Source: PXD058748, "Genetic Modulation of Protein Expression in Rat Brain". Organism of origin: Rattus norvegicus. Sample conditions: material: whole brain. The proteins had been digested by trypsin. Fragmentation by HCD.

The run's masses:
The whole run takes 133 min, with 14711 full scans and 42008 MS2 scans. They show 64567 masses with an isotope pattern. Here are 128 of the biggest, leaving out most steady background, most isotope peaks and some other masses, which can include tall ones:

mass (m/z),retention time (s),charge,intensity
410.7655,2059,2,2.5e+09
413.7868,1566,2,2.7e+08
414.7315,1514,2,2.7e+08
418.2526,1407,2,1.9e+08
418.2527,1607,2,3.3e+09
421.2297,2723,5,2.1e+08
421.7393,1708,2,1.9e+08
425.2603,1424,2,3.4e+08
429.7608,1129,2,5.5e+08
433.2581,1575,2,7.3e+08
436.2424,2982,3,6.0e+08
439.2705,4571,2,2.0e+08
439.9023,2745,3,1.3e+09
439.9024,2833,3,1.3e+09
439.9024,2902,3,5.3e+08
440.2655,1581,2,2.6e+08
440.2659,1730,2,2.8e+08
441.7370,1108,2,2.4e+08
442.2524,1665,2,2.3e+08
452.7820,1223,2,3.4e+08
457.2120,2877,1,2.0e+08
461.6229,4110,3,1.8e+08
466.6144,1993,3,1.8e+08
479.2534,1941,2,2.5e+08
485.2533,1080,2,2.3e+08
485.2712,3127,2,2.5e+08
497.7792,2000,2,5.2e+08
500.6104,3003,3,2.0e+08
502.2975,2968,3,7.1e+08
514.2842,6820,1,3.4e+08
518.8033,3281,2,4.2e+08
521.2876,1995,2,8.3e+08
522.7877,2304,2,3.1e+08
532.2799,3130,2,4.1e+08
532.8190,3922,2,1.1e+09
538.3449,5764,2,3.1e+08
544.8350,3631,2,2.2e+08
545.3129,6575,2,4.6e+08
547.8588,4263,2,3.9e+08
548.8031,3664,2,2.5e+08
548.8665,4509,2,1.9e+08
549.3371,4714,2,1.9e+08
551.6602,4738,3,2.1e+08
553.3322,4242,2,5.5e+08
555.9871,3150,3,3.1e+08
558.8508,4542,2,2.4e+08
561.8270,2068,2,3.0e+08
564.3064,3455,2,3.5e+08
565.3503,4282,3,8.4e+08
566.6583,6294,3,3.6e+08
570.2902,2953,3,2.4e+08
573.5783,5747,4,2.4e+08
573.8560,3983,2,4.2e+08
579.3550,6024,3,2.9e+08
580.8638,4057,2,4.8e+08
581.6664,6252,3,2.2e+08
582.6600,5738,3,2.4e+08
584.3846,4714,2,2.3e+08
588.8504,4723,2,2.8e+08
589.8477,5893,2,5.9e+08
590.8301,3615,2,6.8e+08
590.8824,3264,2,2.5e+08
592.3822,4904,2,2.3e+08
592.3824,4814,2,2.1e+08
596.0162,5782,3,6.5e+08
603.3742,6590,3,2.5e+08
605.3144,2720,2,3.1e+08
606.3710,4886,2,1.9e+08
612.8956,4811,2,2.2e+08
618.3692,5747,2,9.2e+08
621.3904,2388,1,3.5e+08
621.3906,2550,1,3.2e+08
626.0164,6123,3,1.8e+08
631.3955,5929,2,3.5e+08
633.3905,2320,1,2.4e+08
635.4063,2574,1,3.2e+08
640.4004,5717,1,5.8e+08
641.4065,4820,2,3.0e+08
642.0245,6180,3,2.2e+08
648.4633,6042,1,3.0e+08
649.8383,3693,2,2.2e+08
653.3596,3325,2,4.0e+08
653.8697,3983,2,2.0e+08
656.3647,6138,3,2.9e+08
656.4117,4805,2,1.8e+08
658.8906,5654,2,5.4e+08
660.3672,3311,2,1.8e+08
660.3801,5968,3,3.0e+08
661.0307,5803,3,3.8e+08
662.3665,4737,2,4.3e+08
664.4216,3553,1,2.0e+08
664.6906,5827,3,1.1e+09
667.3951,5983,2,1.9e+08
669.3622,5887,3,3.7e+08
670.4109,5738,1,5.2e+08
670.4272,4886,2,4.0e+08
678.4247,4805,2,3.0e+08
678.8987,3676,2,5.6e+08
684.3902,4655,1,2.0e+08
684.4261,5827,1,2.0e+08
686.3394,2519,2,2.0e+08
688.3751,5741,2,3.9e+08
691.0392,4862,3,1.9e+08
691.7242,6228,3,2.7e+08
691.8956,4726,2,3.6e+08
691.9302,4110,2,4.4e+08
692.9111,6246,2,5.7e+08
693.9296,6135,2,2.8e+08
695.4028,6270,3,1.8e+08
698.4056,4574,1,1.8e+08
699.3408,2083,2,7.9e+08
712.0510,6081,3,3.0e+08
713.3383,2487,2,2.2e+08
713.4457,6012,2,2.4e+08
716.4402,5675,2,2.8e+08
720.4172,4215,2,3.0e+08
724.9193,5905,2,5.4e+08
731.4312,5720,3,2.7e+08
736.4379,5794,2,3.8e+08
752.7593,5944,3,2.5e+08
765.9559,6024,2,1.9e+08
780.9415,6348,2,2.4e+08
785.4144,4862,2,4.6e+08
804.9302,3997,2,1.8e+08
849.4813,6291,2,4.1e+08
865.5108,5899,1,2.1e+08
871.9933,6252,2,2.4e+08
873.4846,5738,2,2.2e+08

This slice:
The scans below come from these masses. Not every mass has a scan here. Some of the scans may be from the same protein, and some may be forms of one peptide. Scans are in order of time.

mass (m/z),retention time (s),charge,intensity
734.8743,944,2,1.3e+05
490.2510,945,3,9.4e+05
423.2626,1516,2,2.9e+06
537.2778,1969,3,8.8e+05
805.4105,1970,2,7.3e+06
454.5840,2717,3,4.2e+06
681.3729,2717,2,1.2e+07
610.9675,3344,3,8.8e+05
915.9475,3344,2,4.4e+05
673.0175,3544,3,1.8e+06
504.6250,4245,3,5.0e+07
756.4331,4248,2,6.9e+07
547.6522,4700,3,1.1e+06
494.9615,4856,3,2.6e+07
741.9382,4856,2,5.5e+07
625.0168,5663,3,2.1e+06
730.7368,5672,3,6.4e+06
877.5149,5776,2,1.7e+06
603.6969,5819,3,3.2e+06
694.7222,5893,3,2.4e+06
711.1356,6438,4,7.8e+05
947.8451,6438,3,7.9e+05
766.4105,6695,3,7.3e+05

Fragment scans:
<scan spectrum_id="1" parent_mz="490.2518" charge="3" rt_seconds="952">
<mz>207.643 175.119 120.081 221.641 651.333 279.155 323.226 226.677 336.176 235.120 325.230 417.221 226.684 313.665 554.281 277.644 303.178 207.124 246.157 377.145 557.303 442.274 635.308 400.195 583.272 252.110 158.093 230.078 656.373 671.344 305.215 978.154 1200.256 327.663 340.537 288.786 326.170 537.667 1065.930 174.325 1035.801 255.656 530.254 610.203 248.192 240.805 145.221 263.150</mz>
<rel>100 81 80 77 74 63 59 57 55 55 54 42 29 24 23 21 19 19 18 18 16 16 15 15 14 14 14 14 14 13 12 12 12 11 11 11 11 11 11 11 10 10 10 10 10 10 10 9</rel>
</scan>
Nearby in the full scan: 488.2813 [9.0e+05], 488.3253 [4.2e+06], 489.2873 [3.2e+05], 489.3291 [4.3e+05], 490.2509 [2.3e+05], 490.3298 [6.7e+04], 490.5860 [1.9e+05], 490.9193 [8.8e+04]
What each peak is: 175.119 y1, 303.178 y2, 417.221 y3, 554.281 y4, 277.644 y4++, 651.333 y5, 326.170 y5++, 442.274 b1, 221.641 b1++, 557.303 b2, 279.155 b2++, 671.344 b3, 336.176 b3++, 158.093 y1-NH3, 400.195 y3-NH3, 327.663 b3-NH3++, 207.124 internal-PH-CO, 230.078 internal-DN, 235.120 internal-PH, 252.110 internal-HN, 377.145 internal-DNF, 120.081 immonium F, 305.215 tag ion
Call: (tmtpro)-HDNFPHNQR
Certainty: high
Protein: Translin-associated protein X (Tsnax, Q9JHB5)

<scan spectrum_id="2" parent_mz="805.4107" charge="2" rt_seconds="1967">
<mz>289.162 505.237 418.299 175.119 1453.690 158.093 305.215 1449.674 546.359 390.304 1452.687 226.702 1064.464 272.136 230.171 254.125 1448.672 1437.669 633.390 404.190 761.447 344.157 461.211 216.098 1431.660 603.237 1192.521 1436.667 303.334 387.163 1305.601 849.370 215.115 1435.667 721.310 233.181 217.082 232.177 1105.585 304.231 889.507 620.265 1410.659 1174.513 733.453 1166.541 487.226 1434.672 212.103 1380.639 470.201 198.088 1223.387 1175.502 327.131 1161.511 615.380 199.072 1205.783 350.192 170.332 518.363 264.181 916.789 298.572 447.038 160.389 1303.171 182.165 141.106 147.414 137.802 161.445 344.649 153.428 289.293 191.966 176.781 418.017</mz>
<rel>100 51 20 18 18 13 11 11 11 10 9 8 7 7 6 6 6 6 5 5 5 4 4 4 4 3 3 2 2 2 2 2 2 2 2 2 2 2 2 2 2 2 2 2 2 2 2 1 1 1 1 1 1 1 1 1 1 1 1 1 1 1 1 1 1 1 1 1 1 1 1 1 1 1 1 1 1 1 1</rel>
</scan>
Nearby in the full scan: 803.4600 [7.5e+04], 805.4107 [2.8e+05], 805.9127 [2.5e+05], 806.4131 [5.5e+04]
What each peak is: 175.119 y1, 289.162 y3, 404.190 y4, 505.237 y5, 620.265 y6, 721.310 y7, 849.370 y8, 1064.464 y10, 1192.521 y11, 418.299 b1, 546.359 b2, 633.390 b3, 761.447 b4, 889.507 b5, 1105.585 b7, 158.093 y1-NH3, 215.115 y2-NH3, 272.136 y3-NH3, 387.163 y4-NH3, 487.226 y5-H2O, 603.237 y6-NH3, 1174.513 y11-H2O, 1175.502 y11-NH3, 615.380 b3-H2O, 390.304 a1, 518.363 a2, 733.453 a4, 198.088 internal-QS-H2O, 199.072 internal-TD-H2O, 216.098 internal-QS, 217.082 internal-TD, 344.157 internal-QSQ, 305.215 tag ion
Call: (tmtpro)-LQSQQTDTDGGR
Certainty: high
Protein: WD repeat-containing protein 44 (Wdr44, Q9R037)

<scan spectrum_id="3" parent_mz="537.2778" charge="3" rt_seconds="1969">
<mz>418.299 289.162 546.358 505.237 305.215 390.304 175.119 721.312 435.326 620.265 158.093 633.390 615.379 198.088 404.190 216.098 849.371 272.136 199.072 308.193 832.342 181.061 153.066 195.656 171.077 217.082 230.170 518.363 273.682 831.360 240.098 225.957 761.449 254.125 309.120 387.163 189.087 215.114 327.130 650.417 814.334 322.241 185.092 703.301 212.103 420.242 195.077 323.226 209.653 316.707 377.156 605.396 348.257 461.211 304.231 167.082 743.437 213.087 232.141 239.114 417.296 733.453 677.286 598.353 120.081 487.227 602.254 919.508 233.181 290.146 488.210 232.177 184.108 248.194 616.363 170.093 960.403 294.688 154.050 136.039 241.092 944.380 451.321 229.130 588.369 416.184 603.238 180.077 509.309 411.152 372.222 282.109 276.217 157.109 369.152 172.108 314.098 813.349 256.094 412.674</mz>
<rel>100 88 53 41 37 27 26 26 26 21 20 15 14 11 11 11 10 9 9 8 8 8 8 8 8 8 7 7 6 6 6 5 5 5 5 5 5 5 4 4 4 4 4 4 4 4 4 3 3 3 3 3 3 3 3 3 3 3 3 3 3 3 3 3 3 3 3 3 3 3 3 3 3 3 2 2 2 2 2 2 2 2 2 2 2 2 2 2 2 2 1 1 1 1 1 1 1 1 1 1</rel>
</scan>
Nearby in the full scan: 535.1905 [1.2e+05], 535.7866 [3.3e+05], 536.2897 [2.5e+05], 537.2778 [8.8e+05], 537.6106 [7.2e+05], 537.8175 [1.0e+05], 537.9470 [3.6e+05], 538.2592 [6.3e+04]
Same neutral mass as scan 2, at another charge and at about the same time. The peaks in common include that scan's b4, y1, y3, y4, y5, y6, y7 and y8.
What each peak is: 175.119 y1, 232.141 y2, 289.162 y3, 404.190 y4, 505.237 y5, 620.265 y6, 721.312 y7, 849.371 y8, 418.299 b1, 546.358 b2, 633.390 b3, 761.449 b4, 157.109 y1-H2O, 158.093 y1-NH3, 215.114 y2-NH3, 272.136 y3-NH3, 387.163 y4-NH3, 487.227 y5-H2O, 488.210 y5-NH3, 602.254 y6-H2O, 603.238 y6-NH3, 703.301 y7-H2O, 831.360 y8-H2O, 832.342 y8-NH3, 416.184 y8-H2O++, 960.403 y9-NH3, 615.379 b3-H2O, 616.363 b3-NH3, 743.437 b4-H2O, 390.304 a1, 518.363 a2, 605.396 a3, 733.453 a4, 189.087 internal-TD-CO, 198.088 internal-QS-H2O, 199.072 internal-TD-H2O, 216.098 internal-QS, 217.082 internal-TD, 305.215 tag ion
Call: (tmtpro)-LQSQQTDTDGGR
Certainty: high
Protein: WD repeat-containing protein 44 (Wdr44, Q9R037)

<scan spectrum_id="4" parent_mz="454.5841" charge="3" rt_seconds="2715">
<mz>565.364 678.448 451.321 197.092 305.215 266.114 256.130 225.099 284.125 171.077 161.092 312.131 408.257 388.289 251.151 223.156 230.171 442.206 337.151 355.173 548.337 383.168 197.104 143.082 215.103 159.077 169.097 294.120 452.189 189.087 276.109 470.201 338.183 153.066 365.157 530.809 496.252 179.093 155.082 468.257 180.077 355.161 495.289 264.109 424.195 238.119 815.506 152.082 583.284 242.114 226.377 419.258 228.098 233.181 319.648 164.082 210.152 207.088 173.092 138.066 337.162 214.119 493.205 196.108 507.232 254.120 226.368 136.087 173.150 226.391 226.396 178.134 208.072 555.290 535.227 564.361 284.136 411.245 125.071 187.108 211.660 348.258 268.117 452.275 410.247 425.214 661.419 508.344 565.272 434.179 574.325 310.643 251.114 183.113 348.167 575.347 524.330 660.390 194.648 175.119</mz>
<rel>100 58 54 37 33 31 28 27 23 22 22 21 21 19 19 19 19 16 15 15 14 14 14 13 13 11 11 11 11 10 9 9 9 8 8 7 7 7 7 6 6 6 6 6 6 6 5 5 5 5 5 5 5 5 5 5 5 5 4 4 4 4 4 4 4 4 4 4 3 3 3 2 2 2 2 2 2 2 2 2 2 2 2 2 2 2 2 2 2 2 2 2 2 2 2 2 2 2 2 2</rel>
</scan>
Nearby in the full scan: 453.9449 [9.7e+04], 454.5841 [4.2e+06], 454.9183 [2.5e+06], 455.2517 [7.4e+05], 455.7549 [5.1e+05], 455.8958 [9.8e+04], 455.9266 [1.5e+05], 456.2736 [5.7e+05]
What each peak is: 451.321 y1, 565.364 y2, 678.448 y3, 815.506 y4, 408.257 y4++, 495.289 y6++, 530.809 y7++, 574.325 y8++, 215.103 b2, 548.337 y2-NH3, 661.419 y3-NH3, 197.092 b2-H2O, 284.125 b3-H2O, 355.161 b4-H2O, 187.108 a2, 294.120 internal-SSH-H2O, 312.131 internal-SSH, 338.183 internal-SHL, 383.168 internal-ASSH, 425.214 internal-SSHL, 305.215 tag ion
Call: (ac)-ATSASSHLNK(tmtpro)
Certainty: high
Protein: Glutamine synthetase (Glul, P09606)

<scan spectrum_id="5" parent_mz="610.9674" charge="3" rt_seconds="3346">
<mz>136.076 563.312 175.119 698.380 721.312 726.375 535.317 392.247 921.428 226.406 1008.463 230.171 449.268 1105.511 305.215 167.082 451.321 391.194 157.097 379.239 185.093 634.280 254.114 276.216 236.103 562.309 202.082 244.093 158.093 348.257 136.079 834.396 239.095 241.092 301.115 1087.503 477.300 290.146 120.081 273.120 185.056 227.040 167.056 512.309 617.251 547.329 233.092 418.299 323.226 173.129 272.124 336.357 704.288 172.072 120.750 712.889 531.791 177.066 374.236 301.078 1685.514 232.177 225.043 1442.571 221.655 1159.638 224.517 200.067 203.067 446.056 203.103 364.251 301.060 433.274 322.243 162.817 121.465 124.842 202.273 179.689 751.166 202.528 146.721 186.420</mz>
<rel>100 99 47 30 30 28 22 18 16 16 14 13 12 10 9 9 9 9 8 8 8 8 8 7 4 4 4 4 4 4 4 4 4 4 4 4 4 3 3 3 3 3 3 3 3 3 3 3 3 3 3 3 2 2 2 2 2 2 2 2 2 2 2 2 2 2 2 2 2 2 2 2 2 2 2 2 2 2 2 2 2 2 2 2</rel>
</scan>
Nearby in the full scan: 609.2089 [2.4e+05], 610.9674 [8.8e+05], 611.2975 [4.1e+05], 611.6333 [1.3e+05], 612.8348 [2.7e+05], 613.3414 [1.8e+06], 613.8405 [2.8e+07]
What each peak is: 175.119 y1, 290.146 y2, 391.194 y3, 634.280 y5, 721.312 y6, 834.396 y7, 921.428 y8, 1008.463 y9, 1105.511 y10, 392.247 b1, 449.268 b2, 563.312 b3, 726.375 b4, 158.093 y1-NH3, 273.120 y2-NH3, 617.251 y5-NH3, 704.288 y6-NH3, 1087.503 y10-H2O, 364.251 a1, 535.317 a3, 698.380 a4, 157.097 internal-PS-CO, 167.082 internal-PS-H2O, 172.072 internal-GN, 185.093 internal-PS, 202.082 internal-SN, 244.093 internal-NE, 254.114 internal-PSS-H2O, 272.124 internal-PSS, 136.076 immonium Y, 305.215 tag ion
Call: (tmtpro)-SGNYPSSLSNETDR
Certainty: high
Protein: LanC like glutathione S-transferase 2 (Lancl2, A0ABK0LJ32)

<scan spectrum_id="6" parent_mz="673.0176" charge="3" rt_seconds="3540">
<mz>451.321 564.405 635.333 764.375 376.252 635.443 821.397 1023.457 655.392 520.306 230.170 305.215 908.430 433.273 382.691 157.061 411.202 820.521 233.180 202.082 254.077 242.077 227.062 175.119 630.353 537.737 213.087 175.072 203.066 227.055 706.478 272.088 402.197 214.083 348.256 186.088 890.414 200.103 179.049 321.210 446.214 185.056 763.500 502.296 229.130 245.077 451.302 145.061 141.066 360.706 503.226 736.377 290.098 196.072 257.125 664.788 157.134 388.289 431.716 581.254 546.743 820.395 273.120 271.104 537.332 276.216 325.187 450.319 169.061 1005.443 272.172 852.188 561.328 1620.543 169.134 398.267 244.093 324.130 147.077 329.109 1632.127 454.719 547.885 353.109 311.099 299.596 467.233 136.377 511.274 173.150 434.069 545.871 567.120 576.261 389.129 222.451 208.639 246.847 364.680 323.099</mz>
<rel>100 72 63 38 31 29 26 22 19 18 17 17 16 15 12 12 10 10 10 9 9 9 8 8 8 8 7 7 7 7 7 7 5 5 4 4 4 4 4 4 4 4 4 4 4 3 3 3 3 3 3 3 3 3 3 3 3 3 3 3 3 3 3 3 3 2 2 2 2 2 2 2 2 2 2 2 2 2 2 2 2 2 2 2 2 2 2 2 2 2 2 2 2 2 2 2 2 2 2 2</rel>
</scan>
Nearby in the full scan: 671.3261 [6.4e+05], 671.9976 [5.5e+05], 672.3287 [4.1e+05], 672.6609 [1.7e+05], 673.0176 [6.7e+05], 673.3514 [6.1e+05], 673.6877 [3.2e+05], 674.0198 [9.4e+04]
What each peak is: 451.321 y1, 564.405 y2, 635.443 y3, 706.478 y4, 763.500 y5, 820.521 y6, 376.252 b1, 433.273 b2, 520.306 b3, 635.333 b4, 764.375 b5, 821.397 b6, 908.430 b7, 1023.457 b8, 502.296 b3-H2O, 890.414 b7-H2O, 1005.443 b8-H2O, 348.256 a1, 736.377 a5, 145.061 internal-GS, 147.077 internal-SS-CO, 157.061 internal-SS-H2O, 175.072 internal-SS, 185.056 internal-SD-H2O, 186.088 internal-GGA, 200.103 internal-GAA, 202.082 internal-SGG, 203.066 internal-SD, 245.077 internal-DE, 257.125 internal-GGAA, 272.088 internal-SDS-H2O, 273.120 internal-SGGA, 290.098 internal-SDS, 389.129 internal-GSDE, 305.215 tag ion
Call: (tmtpro)-AGSDEGSDSSGGAALK(tmtpro)
Certainty: high
Protein: Phosphodiesterase (Pde4d, A0A8I6ABM9)

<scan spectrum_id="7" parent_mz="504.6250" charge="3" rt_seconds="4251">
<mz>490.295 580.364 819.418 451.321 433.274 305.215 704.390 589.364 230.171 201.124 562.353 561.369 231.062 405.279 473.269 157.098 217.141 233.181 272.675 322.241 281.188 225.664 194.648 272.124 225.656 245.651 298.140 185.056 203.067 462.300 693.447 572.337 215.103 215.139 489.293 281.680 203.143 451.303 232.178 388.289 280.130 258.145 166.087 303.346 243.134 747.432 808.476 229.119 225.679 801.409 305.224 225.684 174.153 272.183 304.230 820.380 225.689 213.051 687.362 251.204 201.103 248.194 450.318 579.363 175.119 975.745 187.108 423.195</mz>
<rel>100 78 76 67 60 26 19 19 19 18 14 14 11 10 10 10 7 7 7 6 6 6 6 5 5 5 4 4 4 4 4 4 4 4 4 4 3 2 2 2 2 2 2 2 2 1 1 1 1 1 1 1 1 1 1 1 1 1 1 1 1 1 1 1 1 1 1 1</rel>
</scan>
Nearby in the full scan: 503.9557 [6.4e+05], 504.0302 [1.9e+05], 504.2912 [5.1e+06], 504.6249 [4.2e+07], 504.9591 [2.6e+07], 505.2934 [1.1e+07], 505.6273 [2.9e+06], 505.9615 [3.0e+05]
What each peak is: 451.321 y1, 580.364 y2, 693.447 y3, 808.476 y4, 433.274 b1, 490.295 b2, 589.364 b3, 704.390 b4, 819.418 b5, 562.353 y2-H2O, 281.680 y2-H2O++, 473.269 b2-NH3, 572.337 b3-NH3, 687.362 b4-NH3, 801.409 b5-H2O, 405.279 a1, 462.300 a2, 561.369 a3, 157.098 internal-GV, 187.108 internal-VD-CO, 201.124 internal-DI-CO, 203.067 internal-DD-CO, 215.103 internal-VD, 215.139 internal-IE-CO, 229.119 internal-DI, 231.062 internal-DD, 243.134 internal-IE, 272.124 internal-GVD, 305.215 tag ion
Call: (tmtpro)-QGVDDIEK(tmtpro)
Certainty: high
Protein: Microtubule-associated protein 1B (Map1b, P15205)

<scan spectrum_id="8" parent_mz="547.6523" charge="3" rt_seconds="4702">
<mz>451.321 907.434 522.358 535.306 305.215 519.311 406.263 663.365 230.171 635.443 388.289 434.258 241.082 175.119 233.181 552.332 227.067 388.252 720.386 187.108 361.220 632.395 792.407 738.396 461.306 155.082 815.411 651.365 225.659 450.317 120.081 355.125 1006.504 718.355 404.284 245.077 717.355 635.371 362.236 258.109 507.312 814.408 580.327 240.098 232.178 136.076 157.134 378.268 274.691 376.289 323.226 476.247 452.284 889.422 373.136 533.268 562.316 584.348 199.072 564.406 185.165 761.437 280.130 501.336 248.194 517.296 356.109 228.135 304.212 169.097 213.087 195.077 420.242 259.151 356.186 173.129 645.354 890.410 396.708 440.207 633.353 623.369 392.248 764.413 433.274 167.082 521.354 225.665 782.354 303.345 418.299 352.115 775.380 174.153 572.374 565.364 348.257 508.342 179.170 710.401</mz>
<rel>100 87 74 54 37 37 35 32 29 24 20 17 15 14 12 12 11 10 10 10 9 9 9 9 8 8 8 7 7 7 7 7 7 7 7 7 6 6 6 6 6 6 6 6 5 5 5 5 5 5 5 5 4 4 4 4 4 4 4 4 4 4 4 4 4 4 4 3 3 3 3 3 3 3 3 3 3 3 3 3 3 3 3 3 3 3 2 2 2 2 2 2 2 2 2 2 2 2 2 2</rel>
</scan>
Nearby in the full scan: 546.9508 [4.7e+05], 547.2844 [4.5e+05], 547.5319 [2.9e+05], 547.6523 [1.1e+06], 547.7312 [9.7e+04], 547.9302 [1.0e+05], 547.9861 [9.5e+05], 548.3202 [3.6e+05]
What each peak is: 451.321 y1, 522.358 y2, 635.443 y3, 406.263 b1, 535.306 b2, 663.365 b3, 792.407 b4, 907.434 b5, 1006.504 b6, 517.296 b2-H2O, 645.354 b3-H2O, 775.380 b4-NH3, 889.422 b5-H2O, 890.410 b5-NH3, 378.268 a1, 507.312 a2, 635.371 a3, 764.413 a4, 227.067 internal-ED-H2O, 240.098 internal-EQ-H2O, 245.077 internal-ED, 258.109 internal-EQ, 355.125 internal-QED-H2O, 373.136 internal-QED, 305.215 tag ion
Call: (tmtpro)-TEQEDVLAK(tmtpro)
Certainty: high
Protein: Phosphodiesterase (Pde4d, A0A8I6ABM9)

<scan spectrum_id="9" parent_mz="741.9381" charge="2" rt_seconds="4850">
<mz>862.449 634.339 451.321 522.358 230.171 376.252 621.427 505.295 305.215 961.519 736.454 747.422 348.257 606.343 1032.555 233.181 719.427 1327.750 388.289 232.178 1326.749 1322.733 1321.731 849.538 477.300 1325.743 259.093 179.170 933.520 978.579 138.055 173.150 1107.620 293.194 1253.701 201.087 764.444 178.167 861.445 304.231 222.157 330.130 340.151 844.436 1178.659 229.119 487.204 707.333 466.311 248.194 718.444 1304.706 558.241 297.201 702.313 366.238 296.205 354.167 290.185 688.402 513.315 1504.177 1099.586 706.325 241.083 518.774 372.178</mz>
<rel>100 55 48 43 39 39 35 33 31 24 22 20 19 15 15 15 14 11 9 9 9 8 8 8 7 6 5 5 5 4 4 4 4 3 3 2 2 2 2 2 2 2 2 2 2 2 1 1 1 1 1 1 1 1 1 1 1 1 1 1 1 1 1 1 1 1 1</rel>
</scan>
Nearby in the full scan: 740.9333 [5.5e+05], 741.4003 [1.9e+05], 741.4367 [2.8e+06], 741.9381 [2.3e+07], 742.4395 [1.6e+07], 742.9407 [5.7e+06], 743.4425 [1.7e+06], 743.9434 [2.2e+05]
What each peak is: 451.321 y1, 522.358 y2, 621.427 y3, 736.454 y4, 849.538 y5, 978.579 y6, 1107.620 y7, 376.252 b1, 505.295 b2, 634.339 b3, 747.422 b4, 862.449 b5, 961.519 b6, 1032.555 b7, 718.444 y4-H2O, 719.427 y4-NH3, 844.436 b5-H2O, 348.257 a1, 477.300 a2, 606.343 a3, 933.520 a6, 229.119 internal-ID, 241.083 internal-EE-H2O, 259.093 internal-EE, 354.167 internal-EEI-H2O, 372.178 internal-EEI, 487.204 internal-EEID, 305.215 tag ion
Call: (tmtpro)-AEEIDVAK(tmtpro)
Certainty: high
Protein: Microtubule-associated protein 1B (Map1b, P15205)

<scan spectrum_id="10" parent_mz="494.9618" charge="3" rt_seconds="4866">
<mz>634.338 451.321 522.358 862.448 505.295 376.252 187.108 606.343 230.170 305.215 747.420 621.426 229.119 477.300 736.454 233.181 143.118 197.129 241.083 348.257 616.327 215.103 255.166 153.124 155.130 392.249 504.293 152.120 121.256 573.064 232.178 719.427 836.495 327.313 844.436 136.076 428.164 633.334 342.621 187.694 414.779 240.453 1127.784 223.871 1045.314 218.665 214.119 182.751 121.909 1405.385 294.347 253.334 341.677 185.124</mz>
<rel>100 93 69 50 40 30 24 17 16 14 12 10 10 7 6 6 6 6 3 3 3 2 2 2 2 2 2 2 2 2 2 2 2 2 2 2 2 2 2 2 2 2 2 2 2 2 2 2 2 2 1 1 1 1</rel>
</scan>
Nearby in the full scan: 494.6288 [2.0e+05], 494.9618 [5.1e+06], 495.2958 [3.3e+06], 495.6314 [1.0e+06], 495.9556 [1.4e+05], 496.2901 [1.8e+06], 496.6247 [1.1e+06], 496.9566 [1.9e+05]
Same neutral mass as scan 9, in a different charge state and at about the same time. Shared peaks include that scan's b2, b3, b4, b5, y1, y2, y3 and y4.
What each peak is: 451.321 y1, 522.358 y2, 621.426 y3, 736.454 y4, 376.252 b1, 505.295 b2, 634.338 b3, 747.420 b4, 862.448 b5, 719.427 y4-NH3, 616.327 b3-H2O, 844.436 b5-H2O, 348.257 a1, 477.300 a2, 606.343 a3, 187.108 internal-DV-CO, 215.103 internal-DV, 229.119 internal-ID, 305.215 tag ion
Call: (tmtpro)-AEEIDVAK(tmtpro)
Certainty: high
Protein: Microtubule-associated protein 1B (Map1b, P15205)

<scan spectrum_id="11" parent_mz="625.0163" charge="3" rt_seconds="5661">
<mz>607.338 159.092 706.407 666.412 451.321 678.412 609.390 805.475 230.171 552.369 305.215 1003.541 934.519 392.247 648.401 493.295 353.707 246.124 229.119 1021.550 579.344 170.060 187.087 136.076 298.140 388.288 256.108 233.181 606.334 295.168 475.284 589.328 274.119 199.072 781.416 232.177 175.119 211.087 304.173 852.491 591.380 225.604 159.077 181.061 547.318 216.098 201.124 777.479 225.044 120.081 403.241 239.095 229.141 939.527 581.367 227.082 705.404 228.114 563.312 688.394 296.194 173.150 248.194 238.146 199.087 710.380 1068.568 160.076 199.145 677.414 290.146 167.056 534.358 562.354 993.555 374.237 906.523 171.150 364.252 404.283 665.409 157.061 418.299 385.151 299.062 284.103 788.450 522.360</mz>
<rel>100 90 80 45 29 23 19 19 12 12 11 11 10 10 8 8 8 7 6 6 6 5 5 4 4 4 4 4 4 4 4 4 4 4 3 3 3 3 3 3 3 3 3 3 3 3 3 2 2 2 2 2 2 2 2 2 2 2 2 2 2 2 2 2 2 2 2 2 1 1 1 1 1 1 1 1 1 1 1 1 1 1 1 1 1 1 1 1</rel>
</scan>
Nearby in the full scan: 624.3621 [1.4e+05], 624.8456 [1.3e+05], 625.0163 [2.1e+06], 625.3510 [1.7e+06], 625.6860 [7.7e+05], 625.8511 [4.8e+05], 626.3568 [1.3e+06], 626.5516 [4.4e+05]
What each peak is: 451.321 y1, 552.369 y2, 609.390 y3, 666.412 y4, 852.491 y5, 939.527 y6, 1068.568 y7, 392.247 b1, 493.295 b2, 607.338 b3, 706.407 b4, 805.475 b5, 934.519 b6, 1021.550 b7, 534.358 y2-H2O, 591.380 y3-H2O, 296.194 y3-H2O++, 648.401 y4-H2O, 475.284 b2-H2O, 589.328 b3-H2O, 688.394 b4-H2O, 788.450 b5-NH3, 1003.541 b7-H2O, 364.252 a1, 579.344 a3, 678.412 a4, 777.479 a5, 906.523 a6, 993.555 a7, 159.077 internal-GT, 171.150 internal-VV-CO, 199.145 internal-VV, 201.124 internal-VE-CO, 216.098 internal-TN, 229.119 internal-VE, 246.124 internal-SW-CO, 256.108 internal-SW-H2O, 274.119 internal-SW, 159.092 immonium W, 305.215 tag ion
Call: (tmtpro)-STNVVESWGGTK(tmtpro)
Certainty: high
Protein: Similar to RIKEN cDNA 9330182L06 (Predicted), isoform CRA_a (Elapor2, A6K224)

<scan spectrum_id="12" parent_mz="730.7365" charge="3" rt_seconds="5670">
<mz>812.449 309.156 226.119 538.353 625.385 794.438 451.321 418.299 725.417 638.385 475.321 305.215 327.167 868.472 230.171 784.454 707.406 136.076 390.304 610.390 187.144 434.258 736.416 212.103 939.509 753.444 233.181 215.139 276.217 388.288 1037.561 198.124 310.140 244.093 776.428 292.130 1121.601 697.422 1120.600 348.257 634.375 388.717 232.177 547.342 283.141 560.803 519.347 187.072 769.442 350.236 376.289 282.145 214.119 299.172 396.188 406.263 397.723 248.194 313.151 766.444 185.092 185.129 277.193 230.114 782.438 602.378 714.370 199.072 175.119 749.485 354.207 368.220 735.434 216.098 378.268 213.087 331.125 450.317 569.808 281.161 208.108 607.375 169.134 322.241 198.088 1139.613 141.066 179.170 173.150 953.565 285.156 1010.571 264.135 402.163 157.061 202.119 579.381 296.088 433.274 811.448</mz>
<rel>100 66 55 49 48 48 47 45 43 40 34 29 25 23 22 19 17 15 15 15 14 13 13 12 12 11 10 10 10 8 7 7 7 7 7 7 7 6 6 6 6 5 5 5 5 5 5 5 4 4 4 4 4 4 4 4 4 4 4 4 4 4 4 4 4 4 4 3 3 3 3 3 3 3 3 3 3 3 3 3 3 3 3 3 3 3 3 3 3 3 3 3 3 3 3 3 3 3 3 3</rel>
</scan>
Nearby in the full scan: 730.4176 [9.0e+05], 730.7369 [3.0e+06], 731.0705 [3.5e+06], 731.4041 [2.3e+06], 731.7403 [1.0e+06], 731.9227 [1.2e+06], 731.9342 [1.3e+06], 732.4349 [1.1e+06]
What each peak is: 451.321 y1, 538.353 y2, 625.385 y3, 753.444 y4, 868.472 y5, 939.509 y6, 418.299 b1, 475.321 b2, 638.385 b3, 725.417 b4, 812.449 b5, 1037.561 b7, 607.375 y3-H2O, 735.434 y4-H2O, 736.416 y4-NH3, 368.220 y4-H2O++, 707.406 b4-H2O, 794.438 b5-H2O, 1120.600 b8-H2O, 390.304 a1, 610.390 a3, 697.422 a4, 784.454 a5, 185.092 internal-SP, 185.129 internal-LA, 187.072 internal-AD, 187.144 internal-TL-CO, 198.088 internal-QS-H2O, 198.124 internal-PQ-CO, 202.119 internal-QT-CO, 212.103 internal-QT-H2O, 215.139 internal-TL, 216.098 internal-QS, 226.119 internal-PQ, 230.114 internal-QT, 244.093 internal-DQ, 309.156 internal-PQT-H2O, 313.151 internal-SPQ, 327.167 internal-PQT, 331.125 internal-DQS, 402.163 internal-ADQS, 136.076 immonium Y, 305.215 tag ion, 1121.601 b8-H2O isotope
Call: (tmtpro)-IGYSSPQTLADQSSK(tmtpro)
Certainty: high
Protein: Fatty acid CoA ligase Acsl3 (Acsl3, Q63151)

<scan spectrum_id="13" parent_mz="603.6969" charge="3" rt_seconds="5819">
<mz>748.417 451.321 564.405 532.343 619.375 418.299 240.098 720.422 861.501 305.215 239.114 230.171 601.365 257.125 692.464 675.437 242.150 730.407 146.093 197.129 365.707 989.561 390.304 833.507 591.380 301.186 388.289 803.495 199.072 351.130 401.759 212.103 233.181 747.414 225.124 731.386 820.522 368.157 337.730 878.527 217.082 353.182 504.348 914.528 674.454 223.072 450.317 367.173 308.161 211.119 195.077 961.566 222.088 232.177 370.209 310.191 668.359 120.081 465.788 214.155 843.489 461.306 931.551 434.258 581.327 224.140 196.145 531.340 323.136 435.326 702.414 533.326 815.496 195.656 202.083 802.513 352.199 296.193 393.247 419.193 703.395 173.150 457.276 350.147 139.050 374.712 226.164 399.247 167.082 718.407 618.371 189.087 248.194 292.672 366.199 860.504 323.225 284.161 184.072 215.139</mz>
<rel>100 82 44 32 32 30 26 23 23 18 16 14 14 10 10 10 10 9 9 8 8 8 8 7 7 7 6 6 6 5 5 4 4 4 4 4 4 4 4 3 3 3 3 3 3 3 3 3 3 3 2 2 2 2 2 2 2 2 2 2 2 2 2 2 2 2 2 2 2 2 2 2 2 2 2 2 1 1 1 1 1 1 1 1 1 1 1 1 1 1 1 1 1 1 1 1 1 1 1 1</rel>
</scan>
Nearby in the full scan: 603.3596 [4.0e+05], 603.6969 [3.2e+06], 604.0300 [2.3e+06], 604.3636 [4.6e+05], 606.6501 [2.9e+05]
What each peak is: 451.321 y1, 226.164 y1++, 564.405 y2, 692.464 y3, 820.522 y4, 531.340 y6++, 418.299 b1, 532.343 b2, 619.375 b3, 748.417 b4, 861.501 b5, 989.561 b6, 674.454 y3-H2O, 675.437 y3-NH3, 802.513 y4-H2O, 803.495 y4-NH3, 931.551 y5-NH3, 601.365 b3-H2O, 730.407 b4-H2O, 731.386 b4-NH3, 843.489 b5-H2O, 390.304 a1, 504.348 a2, 591.380 a3, 720.422 a4, 833.507 a5, 961.566 a6, 184.072 internal-NS-H2O, 189.087 internal-SE-CO, 199.072 internal-SE-H2O, 202.083 internal-NS, 214.155 internal-LQ-CO, 217.082 internal-SE, 242.150 internal-LQ, 257.125 internal-QQ, 370.209 internal-LQQ, 305.215 tag ion
Call: (tmtpro)-LNSELQQQLK(tmtpro)
Certainty: high
Protein: RALBP1 associated Eps domain containing 1 (Reps1, A0ABK0LDV5)

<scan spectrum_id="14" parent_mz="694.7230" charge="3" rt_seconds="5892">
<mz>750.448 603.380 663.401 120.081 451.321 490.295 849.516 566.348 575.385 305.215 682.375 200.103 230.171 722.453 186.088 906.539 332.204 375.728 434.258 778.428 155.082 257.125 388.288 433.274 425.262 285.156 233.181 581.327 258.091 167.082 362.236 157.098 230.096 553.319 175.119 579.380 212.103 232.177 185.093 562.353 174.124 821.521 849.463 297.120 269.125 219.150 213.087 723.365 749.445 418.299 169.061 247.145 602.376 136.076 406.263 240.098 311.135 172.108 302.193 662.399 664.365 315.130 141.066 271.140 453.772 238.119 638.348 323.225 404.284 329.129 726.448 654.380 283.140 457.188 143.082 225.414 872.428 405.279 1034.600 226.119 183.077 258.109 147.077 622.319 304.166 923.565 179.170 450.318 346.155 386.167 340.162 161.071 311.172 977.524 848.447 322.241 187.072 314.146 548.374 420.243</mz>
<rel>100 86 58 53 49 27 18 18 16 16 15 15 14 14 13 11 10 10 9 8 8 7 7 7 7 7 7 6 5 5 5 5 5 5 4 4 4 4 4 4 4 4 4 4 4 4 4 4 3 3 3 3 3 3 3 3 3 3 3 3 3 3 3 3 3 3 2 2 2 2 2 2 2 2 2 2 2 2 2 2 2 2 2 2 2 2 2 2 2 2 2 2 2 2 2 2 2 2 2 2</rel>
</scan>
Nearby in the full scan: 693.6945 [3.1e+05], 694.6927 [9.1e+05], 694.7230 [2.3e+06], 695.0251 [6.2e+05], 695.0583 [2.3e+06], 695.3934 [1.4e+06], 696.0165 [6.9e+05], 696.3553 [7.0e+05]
What each peak is: 451.321 y1, 566.348 y2, 663.401 y3, 332.204 y3++, 778.428 y4, 849.463 y5, 977.524 y7, 362.236 b1, 433.274 b2, 490.295 b3, 603.380 b4, 750.448 b5, 849.516 b6, 906.539 b7, 1034.600 b8, 405.279 a2, 575.385 a4, 722.453 a5, 821.521 a6, 143.082 internal-AA, 157.098 internal-VG, 172.108 internal-QA-CO, 185.093 internal-DP-CO, 186.088 internal-GQ, 187.072 internal-AD, 200.103 internal-QA, 213.087 internal-DP, 219.150 internal-FV-CO, 247.145 internal-FV, 257.125 internal-GQA, 258.109 internal-AAD, 271.140 internal-AGAA, 285.156 internal-VGQ, 304.166 internal-FVG, 314.146 internal-GQAG, 315.130 internal-GAAD, 120.081 immonium F, 305.215 tag ion
Call: (tmtpro)-GAGLFVGQAGAADPDK(tmtpro)
Certainty: high
Protein: Collagen alpha-1(XVIII) chain (Col18a1, A0A8I6GLR1)

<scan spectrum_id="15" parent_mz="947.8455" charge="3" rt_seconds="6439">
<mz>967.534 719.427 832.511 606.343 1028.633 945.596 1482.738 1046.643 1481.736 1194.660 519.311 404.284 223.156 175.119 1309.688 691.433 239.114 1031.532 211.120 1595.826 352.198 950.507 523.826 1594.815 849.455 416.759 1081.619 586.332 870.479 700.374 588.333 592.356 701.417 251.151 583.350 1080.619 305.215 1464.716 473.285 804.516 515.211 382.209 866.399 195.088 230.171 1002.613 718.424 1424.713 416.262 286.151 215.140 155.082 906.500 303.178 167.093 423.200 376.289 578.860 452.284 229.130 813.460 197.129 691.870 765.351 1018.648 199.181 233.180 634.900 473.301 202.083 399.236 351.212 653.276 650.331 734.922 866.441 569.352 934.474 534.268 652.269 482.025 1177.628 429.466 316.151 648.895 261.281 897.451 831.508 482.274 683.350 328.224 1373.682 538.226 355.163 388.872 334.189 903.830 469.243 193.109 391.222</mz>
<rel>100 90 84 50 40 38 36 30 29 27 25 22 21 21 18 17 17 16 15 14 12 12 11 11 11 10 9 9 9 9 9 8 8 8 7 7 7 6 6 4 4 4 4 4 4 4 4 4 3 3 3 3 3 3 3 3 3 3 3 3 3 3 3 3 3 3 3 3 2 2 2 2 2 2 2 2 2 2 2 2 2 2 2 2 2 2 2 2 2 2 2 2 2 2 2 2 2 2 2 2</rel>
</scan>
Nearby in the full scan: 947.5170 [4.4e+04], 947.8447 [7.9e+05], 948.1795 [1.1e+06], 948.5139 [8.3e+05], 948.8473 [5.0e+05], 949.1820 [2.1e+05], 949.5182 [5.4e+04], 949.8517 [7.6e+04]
What each peak is: 175.119 y1, 303.178 y2, 416.262 y3, 650.331 y5, 934.474 y8, 1031.532 y9, 1373.682 y12, 404.284 b1, 519.311 b2, 606.343 b3, 719.427 b4, 832.511 b5, 945.596 b6, 1046.643 b7, 592.356 b8++, 648.895 b9++, 734.922 b11++, 849.455 b13++, 286.151 y2-NH3, 399.236 y3-NH3, 586.332 y5-CH4SO, 700.374 y6-CH4SO, 813.460 y7-CH4SO, 870.479 y8-CH4SO, 967.534 y9-CH4SO, 1080.619 y10-CH4SO, 1194.660 y11-CH4SO, 1309.688 y12-CH4SO, 1424.713 y13-CH4SO, 1481.736 y14-CH4SO, 1594.815 y15-CH4SO, 588.333 b3-H2O, 701.417 b4-H2O, 1028.633 b7-H2O, 583.350 b8-H2O++, 376.289 a1, 691.433 a4, 804.516 a5, 1018.648 a7, 155.082 internal-PG, 197.129 internal-LT-H2O, 202.083 internal-NS, 211.120 internal-TH-CO, 215.140 internal-LT, 223.156 internal-HI-CO, 239.114 internal-TH, 251.151 internal-HI, 316.151 internal-DSI, 328.224 internal-LLT, 334.189 internal-LTH-H2O, 352.198 internal-LTH, 382.209 internal-NLPG, 423.200 internal-HIGD, 469.243 internal-PGINS, 305.215 tag ion, 1482.738 y14-CH4SO isotope, 1595.826 y15-CH4SO isotope
Call: (tmtpro)-VDSILLTHIGDDNLPGINSM(ox)LQR
Certainty: high
Protein: Microtubule-associated protein 1B (Map1b, P15205)

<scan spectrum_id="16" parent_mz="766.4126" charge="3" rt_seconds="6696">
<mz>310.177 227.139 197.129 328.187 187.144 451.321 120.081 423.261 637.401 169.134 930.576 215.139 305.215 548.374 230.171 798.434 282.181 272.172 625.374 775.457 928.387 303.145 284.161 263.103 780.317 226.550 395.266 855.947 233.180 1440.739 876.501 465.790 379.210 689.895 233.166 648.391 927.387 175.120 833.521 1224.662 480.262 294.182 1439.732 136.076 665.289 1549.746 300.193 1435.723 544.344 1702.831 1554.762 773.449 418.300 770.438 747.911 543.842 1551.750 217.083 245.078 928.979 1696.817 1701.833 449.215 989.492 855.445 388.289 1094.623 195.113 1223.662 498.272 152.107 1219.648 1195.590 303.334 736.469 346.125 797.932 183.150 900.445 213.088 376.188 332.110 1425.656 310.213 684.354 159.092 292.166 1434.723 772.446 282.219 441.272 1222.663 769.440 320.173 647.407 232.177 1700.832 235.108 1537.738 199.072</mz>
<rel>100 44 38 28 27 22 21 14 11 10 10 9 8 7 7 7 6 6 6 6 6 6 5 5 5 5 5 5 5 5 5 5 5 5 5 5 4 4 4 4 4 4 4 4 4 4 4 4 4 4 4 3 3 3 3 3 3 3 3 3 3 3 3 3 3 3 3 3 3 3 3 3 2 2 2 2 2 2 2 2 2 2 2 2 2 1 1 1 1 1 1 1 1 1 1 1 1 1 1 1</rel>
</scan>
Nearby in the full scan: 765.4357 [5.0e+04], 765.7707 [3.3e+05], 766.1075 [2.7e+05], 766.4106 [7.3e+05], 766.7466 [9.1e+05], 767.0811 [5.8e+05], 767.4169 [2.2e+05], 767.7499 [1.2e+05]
What each peak is: 451.321 y1, 637.401 y2, 736.469 y3, 833.521 y4, 930.576 y5, 465.790 y5++, 543.842 y6++, 625.374 y7++, 689.895 y8++, 797.932 y10++, 855.445 y11++, 928.979 y12++, 227.139 b2, 328.187 b3, 441.272 b4, 310.177 b3-H2O, 423.261 b4-H2O, 300.193 a3, 169.134 internal-PV-CO, 187.144 internal-LT-CO, 195.113 internal-PP, 197.129 internal-PV, 199.072 internal-DT-H2O, 215.139 internal-LT, 217.083 internal-DT, 235.108 internal-FD-CO, 245.078 internal-DE, 263.103 internal-FD, 294.182 internal-PPV, 320.173 internal-YR, 332.110 internal-DTD, 346.125 internal-TDE, 376.188 internal-LFD, 449.215 internal-EYR, 480.262 internal-PPVW, 120.081 immonium F, 136.076 immonium Y, 159.092 immonium W, 305.215 tag ion, 544.344 y6++ isotope, 855.947 y11++ isotope
Call: (ac)-ALTLFDTDEYRPPVWK(tmtpro)
Certainty: high
Protein: Chimerin 1 (Chn1, A0A8I5ZUM2)

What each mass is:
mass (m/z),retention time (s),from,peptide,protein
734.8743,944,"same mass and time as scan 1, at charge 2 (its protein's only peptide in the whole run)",(tmtpro)-HDNFPHNQR,Tsnax (rests on one peptide)
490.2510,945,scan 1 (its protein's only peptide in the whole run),(tmtpro)-HDNFPHNQR,Tsnax (rests on one peptide)
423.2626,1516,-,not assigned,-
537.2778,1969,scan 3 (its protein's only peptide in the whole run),(tmtpro)-LQSQQTDTDGGR,Wdr44 (rests on one peptide)
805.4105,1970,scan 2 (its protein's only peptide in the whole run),(tmtpro)-LQSQQTDTDGGR,Wdr44 (rests on one peptide)
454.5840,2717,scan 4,(ac)-ATSASSHLNK(tmtpro),Glul
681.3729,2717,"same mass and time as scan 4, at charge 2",(ac)-ATSASSHLNK(tmtpro),Glul
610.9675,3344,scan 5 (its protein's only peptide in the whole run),(tmtpro)-SGNYPSSLSNETDR,Lancl2 (rests on one peptide)
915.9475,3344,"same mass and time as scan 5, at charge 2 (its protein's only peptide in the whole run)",(tmtpro)-SGNYPSSLSNETDR,Lancl2 (rests on one peptide)
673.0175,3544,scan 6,(tmtpro)-AGSDEGSDSSGGAALK(tmtpro),Pde4d
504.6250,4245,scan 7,(tmtpro)-QGVDDIEK(tmtpro),Map1b
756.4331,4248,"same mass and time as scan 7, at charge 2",(tmtpro)-QGVDDIEK(tmtpro),Map1b
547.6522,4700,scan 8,(tmtpro)-TEQEDVLAK(tmtpro),Pde4d
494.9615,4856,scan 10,(tmtpro)-AEEIDVAK(tmtpro),Map1b
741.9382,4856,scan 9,(tmtpro)-AEEIDVAK(tmtpro),Map1b
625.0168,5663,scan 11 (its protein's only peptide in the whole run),(tmtpro)-STNVVESWGGTK(tmtpro),Elapor2 (rests on one peptide)
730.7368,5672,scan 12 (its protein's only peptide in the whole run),(tmtpro)-IGYSSPQTLADQSSK(tmtpro),Acsl3 (rests on one peptide)
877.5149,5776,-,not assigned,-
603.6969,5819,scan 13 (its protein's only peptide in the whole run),(tmtpro)-LNSELQQQLK(tmtpro),Reps1 (rests on one peptide)
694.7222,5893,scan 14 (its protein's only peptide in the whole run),(tmtpro)-GAGLFVGQAGAADPDK(tmtpro),Col18a1 (rests on one peptide)
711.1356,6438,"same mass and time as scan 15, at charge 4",(tmtpro)-VDSILLTHIGDDNLPGINSM(ox)LQR,Map1b
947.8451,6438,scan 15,(tmtpro)-VDSILLTHIGDDNLPGINSM(ox)LQR,Map1b
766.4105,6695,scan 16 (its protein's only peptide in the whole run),(ac)-ALTLFDTDEYRPPVWK(tmtpro),Chn1 (rests on one peptide)

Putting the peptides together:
- Scans 6 and 8: 2 peptides of Phosphodiesterase (Pde4d, A0A8I6ABM9). These scans cover residues 12-27 and 383-391 of its 803 residues.
- Scans 7, 9, 10 and 15: 3 peptides of Microtubule-associated protein 1B (Map1b, P15205). These scans cover residues 304-326, 838-845 and 911-918 of its 2461 residues.